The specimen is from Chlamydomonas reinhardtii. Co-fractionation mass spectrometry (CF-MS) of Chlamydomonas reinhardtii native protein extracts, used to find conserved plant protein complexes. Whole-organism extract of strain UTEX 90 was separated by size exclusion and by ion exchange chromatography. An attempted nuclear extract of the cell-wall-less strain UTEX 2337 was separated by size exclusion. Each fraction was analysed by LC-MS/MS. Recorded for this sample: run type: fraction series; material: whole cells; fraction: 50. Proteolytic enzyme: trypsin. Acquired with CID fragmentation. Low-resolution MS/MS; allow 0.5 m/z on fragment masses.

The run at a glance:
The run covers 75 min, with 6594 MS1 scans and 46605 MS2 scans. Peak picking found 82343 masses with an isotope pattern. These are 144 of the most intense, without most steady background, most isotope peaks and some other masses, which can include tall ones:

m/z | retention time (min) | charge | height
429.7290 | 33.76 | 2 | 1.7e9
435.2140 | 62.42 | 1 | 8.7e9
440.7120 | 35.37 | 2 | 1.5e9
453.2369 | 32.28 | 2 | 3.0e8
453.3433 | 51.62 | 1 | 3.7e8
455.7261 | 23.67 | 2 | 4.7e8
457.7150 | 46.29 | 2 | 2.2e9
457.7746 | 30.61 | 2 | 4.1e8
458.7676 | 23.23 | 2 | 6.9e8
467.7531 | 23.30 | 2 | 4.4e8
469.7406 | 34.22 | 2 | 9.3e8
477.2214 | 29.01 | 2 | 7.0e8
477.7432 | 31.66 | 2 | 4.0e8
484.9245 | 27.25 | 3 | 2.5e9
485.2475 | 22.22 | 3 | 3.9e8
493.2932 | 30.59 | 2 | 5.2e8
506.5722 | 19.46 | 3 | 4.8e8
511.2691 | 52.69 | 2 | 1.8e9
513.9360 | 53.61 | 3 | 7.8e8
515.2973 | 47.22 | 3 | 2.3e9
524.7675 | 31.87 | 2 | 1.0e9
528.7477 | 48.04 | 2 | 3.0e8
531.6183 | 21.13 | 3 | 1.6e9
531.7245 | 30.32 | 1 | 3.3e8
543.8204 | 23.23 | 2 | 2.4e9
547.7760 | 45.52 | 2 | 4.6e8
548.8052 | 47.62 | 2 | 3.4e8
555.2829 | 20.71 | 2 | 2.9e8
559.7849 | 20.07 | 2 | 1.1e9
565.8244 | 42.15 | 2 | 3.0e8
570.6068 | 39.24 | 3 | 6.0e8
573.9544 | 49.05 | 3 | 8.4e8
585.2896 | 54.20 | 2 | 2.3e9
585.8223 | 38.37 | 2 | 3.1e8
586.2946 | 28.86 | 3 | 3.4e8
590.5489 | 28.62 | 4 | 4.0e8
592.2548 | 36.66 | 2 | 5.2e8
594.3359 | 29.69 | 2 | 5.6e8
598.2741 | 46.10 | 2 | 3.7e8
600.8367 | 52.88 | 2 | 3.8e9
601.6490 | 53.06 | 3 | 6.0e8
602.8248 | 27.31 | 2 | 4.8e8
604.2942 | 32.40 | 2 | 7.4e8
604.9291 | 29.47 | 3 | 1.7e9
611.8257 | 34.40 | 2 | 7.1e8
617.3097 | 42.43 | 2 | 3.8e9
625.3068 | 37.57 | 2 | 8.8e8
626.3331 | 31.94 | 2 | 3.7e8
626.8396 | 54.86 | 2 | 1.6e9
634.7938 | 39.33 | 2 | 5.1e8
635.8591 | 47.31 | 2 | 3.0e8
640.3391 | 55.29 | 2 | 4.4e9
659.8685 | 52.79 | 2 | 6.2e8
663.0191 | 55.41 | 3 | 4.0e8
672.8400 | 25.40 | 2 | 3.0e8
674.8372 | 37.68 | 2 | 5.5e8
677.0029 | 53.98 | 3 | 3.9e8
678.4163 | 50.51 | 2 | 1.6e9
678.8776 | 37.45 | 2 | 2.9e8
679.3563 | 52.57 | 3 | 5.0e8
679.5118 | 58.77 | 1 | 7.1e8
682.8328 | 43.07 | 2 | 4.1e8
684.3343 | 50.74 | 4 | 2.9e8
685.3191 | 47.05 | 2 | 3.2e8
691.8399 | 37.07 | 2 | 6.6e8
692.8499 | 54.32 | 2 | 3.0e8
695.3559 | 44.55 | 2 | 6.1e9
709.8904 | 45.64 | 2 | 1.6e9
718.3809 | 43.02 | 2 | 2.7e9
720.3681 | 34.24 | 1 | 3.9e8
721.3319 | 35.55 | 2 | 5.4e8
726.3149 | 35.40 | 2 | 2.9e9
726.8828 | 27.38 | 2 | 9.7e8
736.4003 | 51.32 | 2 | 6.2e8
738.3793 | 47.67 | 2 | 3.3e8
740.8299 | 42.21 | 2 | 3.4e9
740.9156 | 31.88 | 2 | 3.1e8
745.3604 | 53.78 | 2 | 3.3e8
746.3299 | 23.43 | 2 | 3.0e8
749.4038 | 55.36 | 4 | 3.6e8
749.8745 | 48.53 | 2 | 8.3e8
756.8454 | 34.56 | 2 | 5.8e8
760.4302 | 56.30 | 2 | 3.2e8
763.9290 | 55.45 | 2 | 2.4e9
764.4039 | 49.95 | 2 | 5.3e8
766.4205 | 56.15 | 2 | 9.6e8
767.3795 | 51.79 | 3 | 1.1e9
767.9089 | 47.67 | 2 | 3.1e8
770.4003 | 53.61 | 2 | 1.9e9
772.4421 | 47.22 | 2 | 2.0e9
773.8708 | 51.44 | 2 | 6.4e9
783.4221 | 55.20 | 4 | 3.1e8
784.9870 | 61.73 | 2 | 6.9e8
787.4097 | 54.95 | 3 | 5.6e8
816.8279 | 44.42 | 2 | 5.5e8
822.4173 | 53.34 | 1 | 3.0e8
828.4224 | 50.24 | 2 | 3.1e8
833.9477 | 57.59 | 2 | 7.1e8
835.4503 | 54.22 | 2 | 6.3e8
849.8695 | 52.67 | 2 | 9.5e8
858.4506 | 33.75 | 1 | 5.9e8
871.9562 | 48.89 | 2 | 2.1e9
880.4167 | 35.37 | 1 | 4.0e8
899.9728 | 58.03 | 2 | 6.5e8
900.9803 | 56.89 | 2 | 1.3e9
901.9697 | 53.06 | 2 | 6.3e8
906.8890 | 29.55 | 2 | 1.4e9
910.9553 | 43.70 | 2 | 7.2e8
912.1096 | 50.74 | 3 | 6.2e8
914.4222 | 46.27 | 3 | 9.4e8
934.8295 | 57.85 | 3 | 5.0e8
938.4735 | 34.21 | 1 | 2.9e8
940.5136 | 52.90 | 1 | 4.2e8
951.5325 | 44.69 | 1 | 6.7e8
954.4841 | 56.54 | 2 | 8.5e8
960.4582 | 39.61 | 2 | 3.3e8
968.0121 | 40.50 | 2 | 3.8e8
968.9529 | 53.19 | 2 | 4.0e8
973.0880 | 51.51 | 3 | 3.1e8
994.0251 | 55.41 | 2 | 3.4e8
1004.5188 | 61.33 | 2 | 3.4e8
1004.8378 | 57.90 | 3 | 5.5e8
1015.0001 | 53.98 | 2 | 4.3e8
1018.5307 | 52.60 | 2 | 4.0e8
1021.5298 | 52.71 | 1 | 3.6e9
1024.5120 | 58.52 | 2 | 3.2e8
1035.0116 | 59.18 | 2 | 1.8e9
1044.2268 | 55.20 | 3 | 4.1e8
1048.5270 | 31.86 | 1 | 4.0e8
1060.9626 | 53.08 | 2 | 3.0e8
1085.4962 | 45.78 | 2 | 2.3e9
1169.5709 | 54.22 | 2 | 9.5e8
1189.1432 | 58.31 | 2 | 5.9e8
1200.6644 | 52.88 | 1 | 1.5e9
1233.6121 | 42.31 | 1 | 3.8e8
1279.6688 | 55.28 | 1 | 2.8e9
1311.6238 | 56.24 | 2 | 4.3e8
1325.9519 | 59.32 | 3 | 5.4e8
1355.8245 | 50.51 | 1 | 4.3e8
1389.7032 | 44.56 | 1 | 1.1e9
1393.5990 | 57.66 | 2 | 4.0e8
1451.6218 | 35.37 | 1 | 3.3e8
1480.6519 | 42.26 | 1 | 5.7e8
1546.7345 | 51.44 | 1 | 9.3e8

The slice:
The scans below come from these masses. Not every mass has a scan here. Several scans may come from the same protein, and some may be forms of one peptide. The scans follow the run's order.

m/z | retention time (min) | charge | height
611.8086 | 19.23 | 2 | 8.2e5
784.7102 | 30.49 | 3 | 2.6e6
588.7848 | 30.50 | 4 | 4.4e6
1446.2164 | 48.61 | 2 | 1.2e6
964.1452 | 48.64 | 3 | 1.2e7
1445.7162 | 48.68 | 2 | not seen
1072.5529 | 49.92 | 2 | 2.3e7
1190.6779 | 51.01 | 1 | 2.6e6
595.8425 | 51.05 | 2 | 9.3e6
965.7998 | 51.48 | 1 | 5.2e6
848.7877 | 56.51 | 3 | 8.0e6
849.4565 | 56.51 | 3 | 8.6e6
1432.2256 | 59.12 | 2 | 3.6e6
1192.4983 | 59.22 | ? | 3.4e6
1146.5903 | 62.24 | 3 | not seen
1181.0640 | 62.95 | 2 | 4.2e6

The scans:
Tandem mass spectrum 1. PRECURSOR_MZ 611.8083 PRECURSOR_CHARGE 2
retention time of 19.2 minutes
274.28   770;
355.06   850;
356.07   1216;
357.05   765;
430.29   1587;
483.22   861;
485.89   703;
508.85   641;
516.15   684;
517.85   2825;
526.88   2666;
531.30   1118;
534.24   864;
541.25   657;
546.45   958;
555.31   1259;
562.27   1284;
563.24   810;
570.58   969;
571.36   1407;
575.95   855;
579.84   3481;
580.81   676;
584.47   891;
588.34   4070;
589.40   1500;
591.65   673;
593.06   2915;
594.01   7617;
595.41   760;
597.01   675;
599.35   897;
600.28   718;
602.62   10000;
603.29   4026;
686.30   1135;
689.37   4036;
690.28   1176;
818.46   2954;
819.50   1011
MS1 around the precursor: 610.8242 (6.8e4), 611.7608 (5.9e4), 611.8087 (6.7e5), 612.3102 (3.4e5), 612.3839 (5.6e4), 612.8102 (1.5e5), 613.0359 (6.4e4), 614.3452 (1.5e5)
Best candidate: LGSM[+15.9949]ETGTGVVR (prob. 99%)
Protein: tripeptidyl-peptidase II (CHLRE_16g675350v5, A0A2K3CVF8)
Peak labels: 274.28 is y2; 430.29 is y4; 483.22 is y9 2+; 516.15 is b5-H2O; 526.88 is y10 2+; 531.30 is y5; 534.24 is b5; 555.31 is y11 2+; 571.36 is y6-NH3; 588.34 is y6; 589.40 is y6 M+1; 602.62 is precursor-H2O 2+; 689.37 is y7; 690.28 is y7 M+1; 818.46 is y8; 819.50 is y8 M+1

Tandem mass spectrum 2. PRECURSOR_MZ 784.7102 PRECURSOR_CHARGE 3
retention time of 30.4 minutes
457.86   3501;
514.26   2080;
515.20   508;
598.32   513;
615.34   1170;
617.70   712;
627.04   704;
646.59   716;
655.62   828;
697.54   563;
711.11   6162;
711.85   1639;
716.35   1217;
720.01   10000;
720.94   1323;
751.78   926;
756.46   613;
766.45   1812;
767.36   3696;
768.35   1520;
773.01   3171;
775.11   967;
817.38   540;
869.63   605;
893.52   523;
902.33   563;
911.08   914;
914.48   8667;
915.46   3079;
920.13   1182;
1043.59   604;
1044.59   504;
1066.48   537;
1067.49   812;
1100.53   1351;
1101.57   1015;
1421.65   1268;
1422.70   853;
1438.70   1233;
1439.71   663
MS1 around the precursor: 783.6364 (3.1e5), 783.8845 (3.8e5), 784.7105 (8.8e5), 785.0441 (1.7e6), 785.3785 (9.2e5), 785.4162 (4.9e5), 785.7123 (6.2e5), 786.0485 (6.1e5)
Best candidate: QHGAHLINMSYGEPTTTPNAGR (prob. 90%)
Protein: tripeptidyl-peptidase II (CHLRE_16g675350v5, A0A2K3CVF8)
Peak labels: 457.86 is y9 2+; 514.26 is y5; 515.20 is y5 M+1; 598.32 is y6-NH3; 615.34 is y6; 617.70 is b11-H2O 2+; 627.04 is b11 2+; 655.62 is b12 2+; 711.11 is b13-H2O 2+; 716.35 is y7; 720.01 is b13 2+; 817.38 is y8; 869.63 is b16 2+; 911.08 is b17-H2O 2+; 914.48 is y9; 915.46 is y9 M+1; 920.13 is b17 2+; 1043.59 is y10; 1044.59 is y10 M+1; 1100.53 is y11; 1101.57 is y11 M+1; 1421.65 is b13-NH3; 1422.70 is b13-NH3 M+1; 1438.70 is b13; 1439.71 is b13 M+1

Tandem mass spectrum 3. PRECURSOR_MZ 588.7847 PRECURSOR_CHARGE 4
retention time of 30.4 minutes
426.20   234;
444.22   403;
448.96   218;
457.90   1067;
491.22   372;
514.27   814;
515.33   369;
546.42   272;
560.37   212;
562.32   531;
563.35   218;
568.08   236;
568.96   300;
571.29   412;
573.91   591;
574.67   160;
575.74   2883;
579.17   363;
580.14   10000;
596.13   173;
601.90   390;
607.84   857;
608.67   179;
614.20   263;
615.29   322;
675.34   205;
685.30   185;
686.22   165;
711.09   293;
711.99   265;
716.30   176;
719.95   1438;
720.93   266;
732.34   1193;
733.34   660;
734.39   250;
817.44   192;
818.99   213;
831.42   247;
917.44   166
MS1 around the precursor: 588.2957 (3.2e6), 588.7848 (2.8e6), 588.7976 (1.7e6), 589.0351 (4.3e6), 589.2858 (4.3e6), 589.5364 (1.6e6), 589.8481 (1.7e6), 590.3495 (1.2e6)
The same neutral mass as scan 2, at another charge and at about the same time. Recurring here: that scan's b13 2+, y5, y6 and y9 2+.
Best candidate: QHGAHLINMSYGEPTTTPNAGR (prob. 90%)
Protein: tripeptidyl-peptidase II (CHLRE_16g675350v5, A0A2K3CVF8)
Peak labels: 457.90 is y9 2+; 514.27 is y5; 515.33 is y5 M+1; 580.14 is b16 3+; 607.84 is b17-H2O 3+; 615.29 is y6; 719.95 is b13 2+; 732.34 is y14-H2O 2+; 818.99 is b15 2+

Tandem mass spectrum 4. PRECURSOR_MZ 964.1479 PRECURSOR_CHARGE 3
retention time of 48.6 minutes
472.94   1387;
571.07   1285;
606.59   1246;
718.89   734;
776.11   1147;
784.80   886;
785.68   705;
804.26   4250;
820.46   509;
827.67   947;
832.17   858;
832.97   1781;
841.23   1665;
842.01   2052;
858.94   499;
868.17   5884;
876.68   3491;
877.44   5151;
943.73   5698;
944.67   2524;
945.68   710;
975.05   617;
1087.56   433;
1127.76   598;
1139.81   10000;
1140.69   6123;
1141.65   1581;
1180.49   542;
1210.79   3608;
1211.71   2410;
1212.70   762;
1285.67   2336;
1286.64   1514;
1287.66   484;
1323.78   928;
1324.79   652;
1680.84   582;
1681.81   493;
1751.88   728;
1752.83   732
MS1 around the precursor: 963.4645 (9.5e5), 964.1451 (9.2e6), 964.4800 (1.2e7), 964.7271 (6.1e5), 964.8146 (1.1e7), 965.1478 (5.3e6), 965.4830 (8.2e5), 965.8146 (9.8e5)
Best candidate: GPTSDGHTGVAFSAPGGAIAPVPQWTQQR (prob. 90%)
Protein: tripeptidyl-peptidase II (CHLRE_16g675350v5, A0A2K3CVF8)
Peak labels: 784.80 is b18 2+; 832.17 is b19-H2O 2+; 841.23 is b19 2+; 876.68 is b20 2+; 943.73 is y7; 944.67 is y7 M+1; 1127.76 is b12; 1139.81 is y9; 1140.69 is y9 M+1; 1210.79 is y10; 1211.71 is y10 M+1; 1285.67 is b14; 1286.64 is b14 M+1; 1323.78 is y11; 1324.79 is y11 M+1; 1680.84 is b19; 1681.81 is b19 M+1; 1751.88 is b20; 1752.83 is b20 M+1

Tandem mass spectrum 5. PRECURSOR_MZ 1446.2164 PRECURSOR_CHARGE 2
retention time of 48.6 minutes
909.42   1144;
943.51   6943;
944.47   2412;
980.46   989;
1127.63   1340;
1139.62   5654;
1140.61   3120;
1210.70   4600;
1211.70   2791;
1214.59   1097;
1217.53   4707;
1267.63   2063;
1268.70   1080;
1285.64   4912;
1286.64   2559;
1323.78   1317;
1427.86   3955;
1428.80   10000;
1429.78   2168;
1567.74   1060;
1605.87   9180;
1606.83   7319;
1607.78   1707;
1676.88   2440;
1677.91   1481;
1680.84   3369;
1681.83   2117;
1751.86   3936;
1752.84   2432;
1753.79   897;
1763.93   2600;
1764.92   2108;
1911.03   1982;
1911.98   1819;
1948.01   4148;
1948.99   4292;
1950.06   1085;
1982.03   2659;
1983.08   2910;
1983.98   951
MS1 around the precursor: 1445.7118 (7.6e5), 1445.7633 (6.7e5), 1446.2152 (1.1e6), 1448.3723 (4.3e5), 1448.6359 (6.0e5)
Best candidate: GPTSDGHTGVAFSAPGGAIAPVPQWTQQR picked at isotope +1 (prob. 90%)
Protein: tripeptidyl-peptidase II (CHLRE_16g675350v5, A0A2K3CVF8)
Peak labels: 909.42 is b10; 943.51 is y7; 944.47 is y7 M+1; 980.46 is b11; 1127.63 is b12; 1139.62 is y9; 1140.61 is y9 M+1; 1210.70 is y10; 1211.70 is y10 M+1; 1214.59 is b13; 1217.53 is y24 2+; 1267.63 is b14-H2O; 1268.70 is b14-H2O M+1; 1285.64 is b14; 1286.64 is b14 M+1; 1323.78 is y11; 1567.74 is b18; 1605.87 is y15; 1606.83 is y15 M+1; 1676.88 is y16; 1677.91 is y16 M+1; 1680.84 is b19; 1681.83 is b19 M+1; 1751.86 is b20; 1752.84 is b20 M+1; 1763.93 is y17; 1764.92 is y17 M+1; 1911.03 is y18; 1911.98 is y18 M+1; 1948.01 is b22; 1948.99 is b22 M+1; 1982.03 is y19; 1983.08 is y19 M+1

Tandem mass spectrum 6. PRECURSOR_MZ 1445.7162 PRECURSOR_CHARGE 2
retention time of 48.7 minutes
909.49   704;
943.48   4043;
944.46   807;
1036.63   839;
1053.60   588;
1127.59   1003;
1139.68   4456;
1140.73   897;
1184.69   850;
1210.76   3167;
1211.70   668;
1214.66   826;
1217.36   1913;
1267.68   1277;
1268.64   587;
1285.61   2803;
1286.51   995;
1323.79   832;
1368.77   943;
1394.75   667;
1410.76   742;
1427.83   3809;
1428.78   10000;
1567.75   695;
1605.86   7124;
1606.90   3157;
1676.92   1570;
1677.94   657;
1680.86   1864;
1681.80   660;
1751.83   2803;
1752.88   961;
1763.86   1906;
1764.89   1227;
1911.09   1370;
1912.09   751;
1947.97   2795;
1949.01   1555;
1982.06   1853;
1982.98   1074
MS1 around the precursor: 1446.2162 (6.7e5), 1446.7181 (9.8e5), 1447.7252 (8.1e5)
Same neutral mass as scan 4, at another charge and at about the same time. Shared peaks include scan 4's b12, b14, b19, b20, y7, y9, y10 and y11.
Best candidate: GPTSDGHTGVAFSAPGGAIAPVPQWTQQR (prob. 90%)
Protein: tripeptidyl-peptidase II (CHLRE_16g675350v5, A0A2K3CVF8)
Peak labels: 909.49 is b10; 943.48 is y7; 944.46 is y7 M+1; 1127.59 is b12; 1139.68 is y9; 1140.73 is y9 M+1; 1210.76 is y10; 1211.70 is y10 M+1; 1214.66 is b13; 1217.36 is y24 2+; 1267.68 is b14-H2O; 1268.64 is b14-H2O M+1; 1285.61 is b14; 1286.51 is b14 M+1; 1323.79 is y11; 1368.77 is y27 2+; 1394.75 is y12; 1567.75 is b18; 1605.86 is y15; 1606.90 is y15 M+1; 1676.92 is y16; 1677.94 is y16 M+1; 1680.86 is b19; 1681.80 is b19 M+1; 1751.83 is b20; 1752.88 is b20 M+1; 1763.86 is y17; 1764.89 is y17 M+1; 1911.09 is y18; 1912.09 is y18 M+1; 1947.97 is b22; 1949.01 is b22 M+1; 1982.06 is y19; 1982.98 is y19 M+1

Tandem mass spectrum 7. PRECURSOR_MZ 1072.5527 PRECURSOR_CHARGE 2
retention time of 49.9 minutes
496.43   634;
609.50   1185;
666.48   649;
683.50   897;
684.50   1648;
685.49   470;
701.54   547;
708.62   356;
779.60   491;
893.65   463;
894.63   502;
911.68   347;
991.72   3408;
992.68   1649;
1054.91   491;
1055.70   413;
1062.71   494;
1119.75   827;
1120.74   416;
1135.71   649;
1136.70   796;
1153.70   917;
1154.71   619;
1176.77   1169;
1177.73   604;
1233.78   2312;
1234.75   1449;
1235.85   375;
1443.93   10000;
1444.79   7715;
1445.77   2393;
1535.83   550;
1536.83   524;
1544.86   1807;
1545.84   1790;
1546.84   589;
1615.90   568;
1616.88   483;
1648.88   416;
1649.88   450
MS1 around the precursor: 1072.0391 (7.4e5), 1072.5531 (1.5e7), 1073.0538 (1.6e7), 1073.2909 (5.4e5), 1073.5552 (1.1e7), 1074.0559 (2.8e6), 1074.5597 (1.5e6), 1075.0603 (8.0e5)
Best candidate: ALENTATPLGGGAPDAVLTYGR (prob. 99%)
Protein: tripeptidyl-peptidase II (CHLRE_16g675350v5, A0A2K3CVF8)
Peak labels: 496.43 is y4; 609.50 is y5; 683.50 is b7-H2O; 684.50 is b7-NH3; 685.49 is b7-NH3 M+1; 701.54 is b7; 708.62 is y6; 779.60 is y7; 893.65 is b9-H2O; 911.68 is b9; 991.72 is y9; 992.68 is y9 M+1; 1062.71 is y10; 1119.75 is y11; 1120.74 is y11 M+1; 1135.71 is b13-H2O; 1136.70 is b13-NH3; 1153.70 is b13; 1154.71 is b13 M+1; 1176.77 is y12; 1177.73 is y12 M+1; 1233.78 is y13; 1234.75 is y13 M+1; 1443.93 is y15; 1444.79 is y15 M+1; 1535.83 is b17; 1536.83 is b17 M+1; 1544.86 is y16; 1545.84 is y16 M+1; 1615.90 is y17; 1616.88 is y17 M+1; 1648.88 is b18; 1649.88 is b18 M+1

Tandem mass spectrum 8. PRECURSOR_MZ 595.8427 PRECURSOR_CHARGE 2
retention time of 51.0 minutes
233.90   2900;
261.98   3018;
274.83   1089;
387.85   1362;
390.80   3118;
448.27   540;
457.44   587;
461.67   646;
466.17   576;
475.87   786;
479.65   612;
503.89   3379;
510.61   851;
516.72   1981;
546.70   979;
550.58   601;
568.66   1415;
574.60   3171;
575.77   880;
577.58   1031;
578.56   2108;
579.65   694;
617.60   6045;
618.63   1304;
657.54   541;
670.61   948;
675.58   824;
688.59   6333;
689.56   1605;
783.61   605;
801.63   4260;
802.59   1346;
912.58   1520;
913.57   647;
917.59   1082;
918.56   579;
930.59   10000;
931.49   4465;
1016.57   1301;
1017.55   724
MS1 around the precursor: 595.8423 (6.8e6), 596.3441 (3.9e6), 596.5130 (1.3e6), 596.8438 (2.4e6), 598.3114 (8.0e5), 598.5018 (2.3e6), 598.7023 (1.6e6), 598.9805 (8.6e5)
Best candidate: FIELATELVR (prob. 99%)
Protein: tripeptidyl-peptidase II (CHLRE_16g675350v5, A0A2K3CVF8)
Peak labels: 466.17 is y8 2+; 516.72 is y4; 574.60 is b5; 575.77 is b5 M+1; 617.60 is y5; 618.63 is y5 M+1; 657.54 is b6-H2O; 670.61 is y6-H2O; 675.58 is b6; 688.59 is y6; 689.56 is y6 M+1; 783.61 is y7-H2O; 801.63 is y7; 802.59 is y7 M+1; 912.58 is y8-H2O; 917.59 is b8; 918.56 is b8 M+1; 930.59 is y8; 931.49 is y8 M+1; 1016.57 is b9; 1017.55 is b9 M+1

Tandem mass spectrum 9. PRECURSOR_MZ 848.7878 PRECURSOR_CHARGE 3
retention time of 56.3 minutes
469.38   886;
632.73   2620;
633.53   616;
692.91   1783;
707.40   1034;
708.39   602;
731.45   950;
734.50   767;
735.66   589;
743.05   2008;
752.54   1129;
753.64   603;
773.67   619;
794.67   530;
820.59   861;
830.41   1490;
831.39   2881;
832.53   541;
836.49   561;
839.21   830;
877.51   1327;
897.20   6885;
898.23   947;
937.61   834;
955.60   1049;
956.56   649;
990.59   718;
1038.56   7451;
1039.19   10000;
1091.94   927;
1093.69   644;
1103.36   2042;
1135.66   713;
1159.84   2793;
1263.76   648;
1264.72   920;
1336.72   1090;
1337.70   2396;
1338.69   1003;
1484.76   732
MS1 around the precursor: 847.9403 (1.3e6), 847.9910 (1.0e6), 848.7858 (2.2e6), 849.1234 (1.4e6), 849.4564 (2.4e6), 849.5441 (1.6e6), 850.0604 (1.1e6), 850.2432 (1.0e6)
Best candidate: LLLEPSVPWITC[+57.0215]PPALMVHSAGR (prob. 90%)
Protein: tripeptidyl-peptidase II (CHLRE_16g675350v5, A0A2K3CVF8)
Peak labels: 469.38 is b4; 692.91 is y19 3+; 734.50 is b7-H2O; 752.54 is b7; 753.64 is b7 M+1; 773.67 is y21 3+; 897.20 is y16 2+; 937.61 is y17-H2O 2+; 1038.56 is y10; 1103.36 is y20 2+; 1135.66 is y11; 1159.84 is y21 2+

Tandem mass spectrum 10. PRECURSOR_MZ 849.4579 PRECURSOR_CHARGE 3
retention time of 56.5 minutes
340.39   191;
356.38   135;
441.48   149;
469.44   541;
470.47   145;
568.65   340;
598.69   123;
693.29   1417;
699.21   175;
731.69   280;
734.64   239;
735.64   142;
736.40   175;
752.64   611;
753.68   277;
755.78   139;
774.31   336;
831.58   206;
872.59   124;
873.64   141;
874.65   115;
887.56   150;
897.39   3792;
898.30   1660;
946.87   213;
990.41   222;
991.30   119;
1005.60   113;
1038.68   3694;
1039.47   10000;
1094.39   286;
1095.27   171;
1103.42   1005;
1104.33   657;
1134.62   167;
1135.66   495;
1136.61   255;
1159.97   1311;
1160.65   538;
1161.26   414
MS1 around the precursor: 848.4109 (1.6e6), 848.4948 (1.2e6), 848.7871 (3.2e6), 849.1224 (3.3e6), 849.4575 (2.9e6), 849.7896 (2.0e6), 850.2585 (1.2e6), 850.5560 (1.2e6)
Best candidate: LLLEPSVPWITC[+57.0215]PPALMVHSAGR picked at isotope +2 (prob. 90%)
Protein: tripeptidyl-peptidase II (CHLRE_16g675350v5, A0A2K3CVF8)
Peak labels: 340.39 is b3; 469.44 is b4; 470.47 is b4 M+1; 568.65 is y11 2+; 734.64 is b7-H2O; 735.64 is b7-H2O M+1; 752.64 is b7; 753.68 is b7 M+1; 831.58 is b8-H2O; 897.39 is y16 2+; 946.87 is y17 2+; 990.41 is y18 2+; 1038.68 is y10; 1094.39 is y20-H2O 2+; 1103.42 is y20 2+; 1135.66 is y11; 1136.61 is y11 M+1; 1159.97 is y21 2+

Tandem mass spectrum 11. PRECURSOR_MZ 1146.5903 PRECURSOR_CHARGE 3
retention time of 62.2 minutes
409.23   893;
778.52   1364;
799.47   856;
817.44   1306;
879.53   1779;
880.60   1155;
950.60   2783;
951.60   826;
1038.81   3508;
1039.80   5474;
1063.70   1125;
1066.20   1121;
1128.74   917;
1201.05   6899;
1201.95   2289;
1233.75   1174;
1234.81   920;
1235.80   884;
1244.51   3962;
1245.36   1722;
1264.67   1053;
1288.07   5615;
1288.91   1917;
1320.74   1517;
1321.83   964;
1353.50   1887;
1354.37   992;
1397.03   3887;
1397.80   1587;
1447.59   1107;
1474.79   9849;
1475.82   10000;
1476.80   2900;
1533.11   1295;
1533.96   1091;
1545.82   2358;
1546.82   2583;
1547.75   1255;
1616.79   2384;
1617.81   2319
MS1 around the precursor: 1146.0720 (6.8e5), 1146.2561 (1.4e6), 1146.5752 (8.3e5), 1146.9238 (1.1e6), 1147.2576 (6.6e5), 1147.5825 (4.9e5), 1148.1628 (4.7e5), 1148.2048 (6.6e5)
Best candidate: QLMNGTSMSSPNAC[+57.0215]GGIALLLSGLLATGGALAPHR picked at isotope +1 (prob. 80%) / QLMN[+0.9840]GTSMSSPNAC[+57.0215]GGIALLLSGLLATGGALAPHR (prob. 5%)
Protein: tripeptidyl-peptidase II (CHLRE_16g675350v5, A0A2K3CVF8)
Peak labels for the leading candidate: 409.23 is y3; 778.52 is y8; 879.53 is y9; 880.60 is y9 M+1; 950.60 is y10; 951.60 is y10 M+1; 1063.70 is y11; 1066.20 is y33 3+; 1201.05 is y25 2+; 1233.75 is y13; 1234.81 is y13 M+1; 1244.51 is y26 2+ or b25 2+; 1288.07 is y27 2+; 1320.74 is y14; 1321.83 is y14 M+1; 1353.50 is y28 2+; 1397.03 is y29 2+; 1447.59 is y30 2+; 1475.82 is y31 2+; 1533.11 is y32 2+; 1546.82 is y16; 1547.75 is y16 M+1

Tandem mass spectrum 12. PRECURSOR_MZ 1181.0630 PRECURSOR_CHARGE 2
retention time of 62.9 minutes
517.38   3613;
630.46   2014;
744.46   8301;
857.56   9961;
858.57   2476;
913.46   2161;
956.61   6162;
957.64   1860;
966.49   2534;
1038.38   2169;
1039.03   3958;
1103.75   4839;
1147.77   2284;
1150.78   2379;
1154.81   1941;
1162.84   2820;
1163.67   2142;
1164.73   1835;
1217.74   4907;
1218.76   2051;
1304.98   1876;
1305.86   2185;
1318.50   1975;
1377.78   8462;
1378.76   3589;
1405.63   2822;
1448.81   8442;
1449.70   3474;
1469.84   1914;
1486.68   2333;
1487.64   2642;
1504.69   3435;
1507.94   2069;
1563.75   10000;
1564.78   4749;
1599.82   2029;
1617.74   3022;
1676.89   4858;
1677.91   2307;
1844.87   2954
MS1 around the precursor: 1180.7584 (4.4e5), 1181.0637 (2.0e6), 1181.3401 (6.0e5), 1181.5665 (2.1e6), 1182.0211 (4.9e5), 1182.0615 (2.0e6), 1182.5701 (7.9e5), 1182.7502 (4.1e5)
Best candidate: YGTFSELDAC[+57.0215]NFVLNILDGGR (prob. 99%)
Protein: tripeptidyl-peptidase II (CHLRE_16g675350v5, A0A2K3CVF8)
Peak labels: 517.38 is y5; 630.46 is y6; 744.46 is y7; 857.56 is y8; 858.57 is y8 M+1; 913.46 is b8; 956.61 is y9; 957.64 is y9 M+1; 966.49 is b9-H2O; 1103.75 is y10; 1217.74 is y11; 1218.76 is y11 M+1; 1377.78 is y12; 1378.76 is y12 M+1; 1405.63 is b12; 1448.81 is y13; 1449.70 is y13 M+1; 1486.68 is b13-H2O; 1487.64 is b13-NH3; 1504.69 is b13; 1563.75 is y14; 1564.78 is y14 M+1; 1599.82 is b14-H2O; 1617.74 is b14; 1676.89 is y15; 1677.91 is y15 M+1; 1844.87 is b16

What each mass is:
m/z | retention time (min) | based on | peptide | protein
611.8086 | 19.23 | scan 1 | LGSM[+15.9949]ETGTGVVR | tripeptidyl-peptidase II (A0A2K3CVF8)
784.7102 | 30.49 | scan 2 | QHGAHLINMSYGEPTTTPNAGR | tripeptidyl-peptidase II (A0A2K3CVF8)
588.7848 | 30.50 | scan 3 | QHGAHLINMSYGEPTTTPNAGR | tripeptidyl-peptidase II (A0A2K3CVF8)
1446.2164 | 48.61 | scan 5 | GPTSDGHTGVAFSAPGGAIAPVPQWTQQR picked at isotope +1 | tripeptidyl-peptidase II (A0A2K3CVF8)
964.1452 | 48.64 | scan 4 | GPTSDGHTGVAFSAPGGAIAPVPQWTQQR | tripeptidyl-peptidase II (A0A2K3CVF8)
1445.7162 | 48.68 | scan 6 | GPTSDGHTGVAFSAPGGAIAPVPQWTQQR | tripeptidyl-peptidase II (A0A2K3CVF8)
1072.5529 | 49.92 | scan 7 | ALENTATPLGGGAPDAVLTYGR | tripeptidyl-peptidase II (A0A2K3CVF8)
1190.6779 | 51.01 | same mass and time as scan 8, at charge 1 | FIELATELVR | tripeptidyl-peptidase II (A0A2K3CVF8)
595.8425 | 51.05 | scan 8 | FIELATELVR | tripeptidyl-peptidase II (A0A2K3CVF8)
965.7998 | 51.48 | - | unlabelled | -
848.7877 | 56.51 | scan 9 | LLLEPSVPWITC[+57.0215]PPALMVHSAGR | tripeptidyl-peptidase II (A0A2K3CVF8)
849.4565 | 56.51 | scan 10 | LLLEPSVPWITC[+57.0215]PPALMVHSAGR picked at isotope +2 | tripeptidyl-peptidase II (A0A2K3CVF8)
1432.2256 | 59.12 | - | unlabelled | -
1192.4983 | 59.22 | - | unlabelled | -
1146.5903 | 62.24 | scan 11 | QLMNGTSMSSPNAC[+57.0215]GGIALLLSGLLATGGALAPHR picked at isotope +1 (uncertain) | tripeptidyl-peptidase II (A0A2K3CVF8)
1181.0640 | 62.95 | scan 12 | YGTFSELDAC[+57.0215]NFVLNILDGGR | tripeptidyl-peptidase II (A0A2K3CVF8)

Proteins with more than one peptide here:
- Scans 1, 2, 3, 4, 5, 6, 7, 8, 9, 10, 11 and 12: 8 peptides of tripeptidyl-peptidase II (CHLRE_16g675350v5, A0A2K3CVF8). These scans cover residues 328-348, 396-407, 414-445, 509-537, 539-573, 577-598 and 684-706 of its 1492 residues.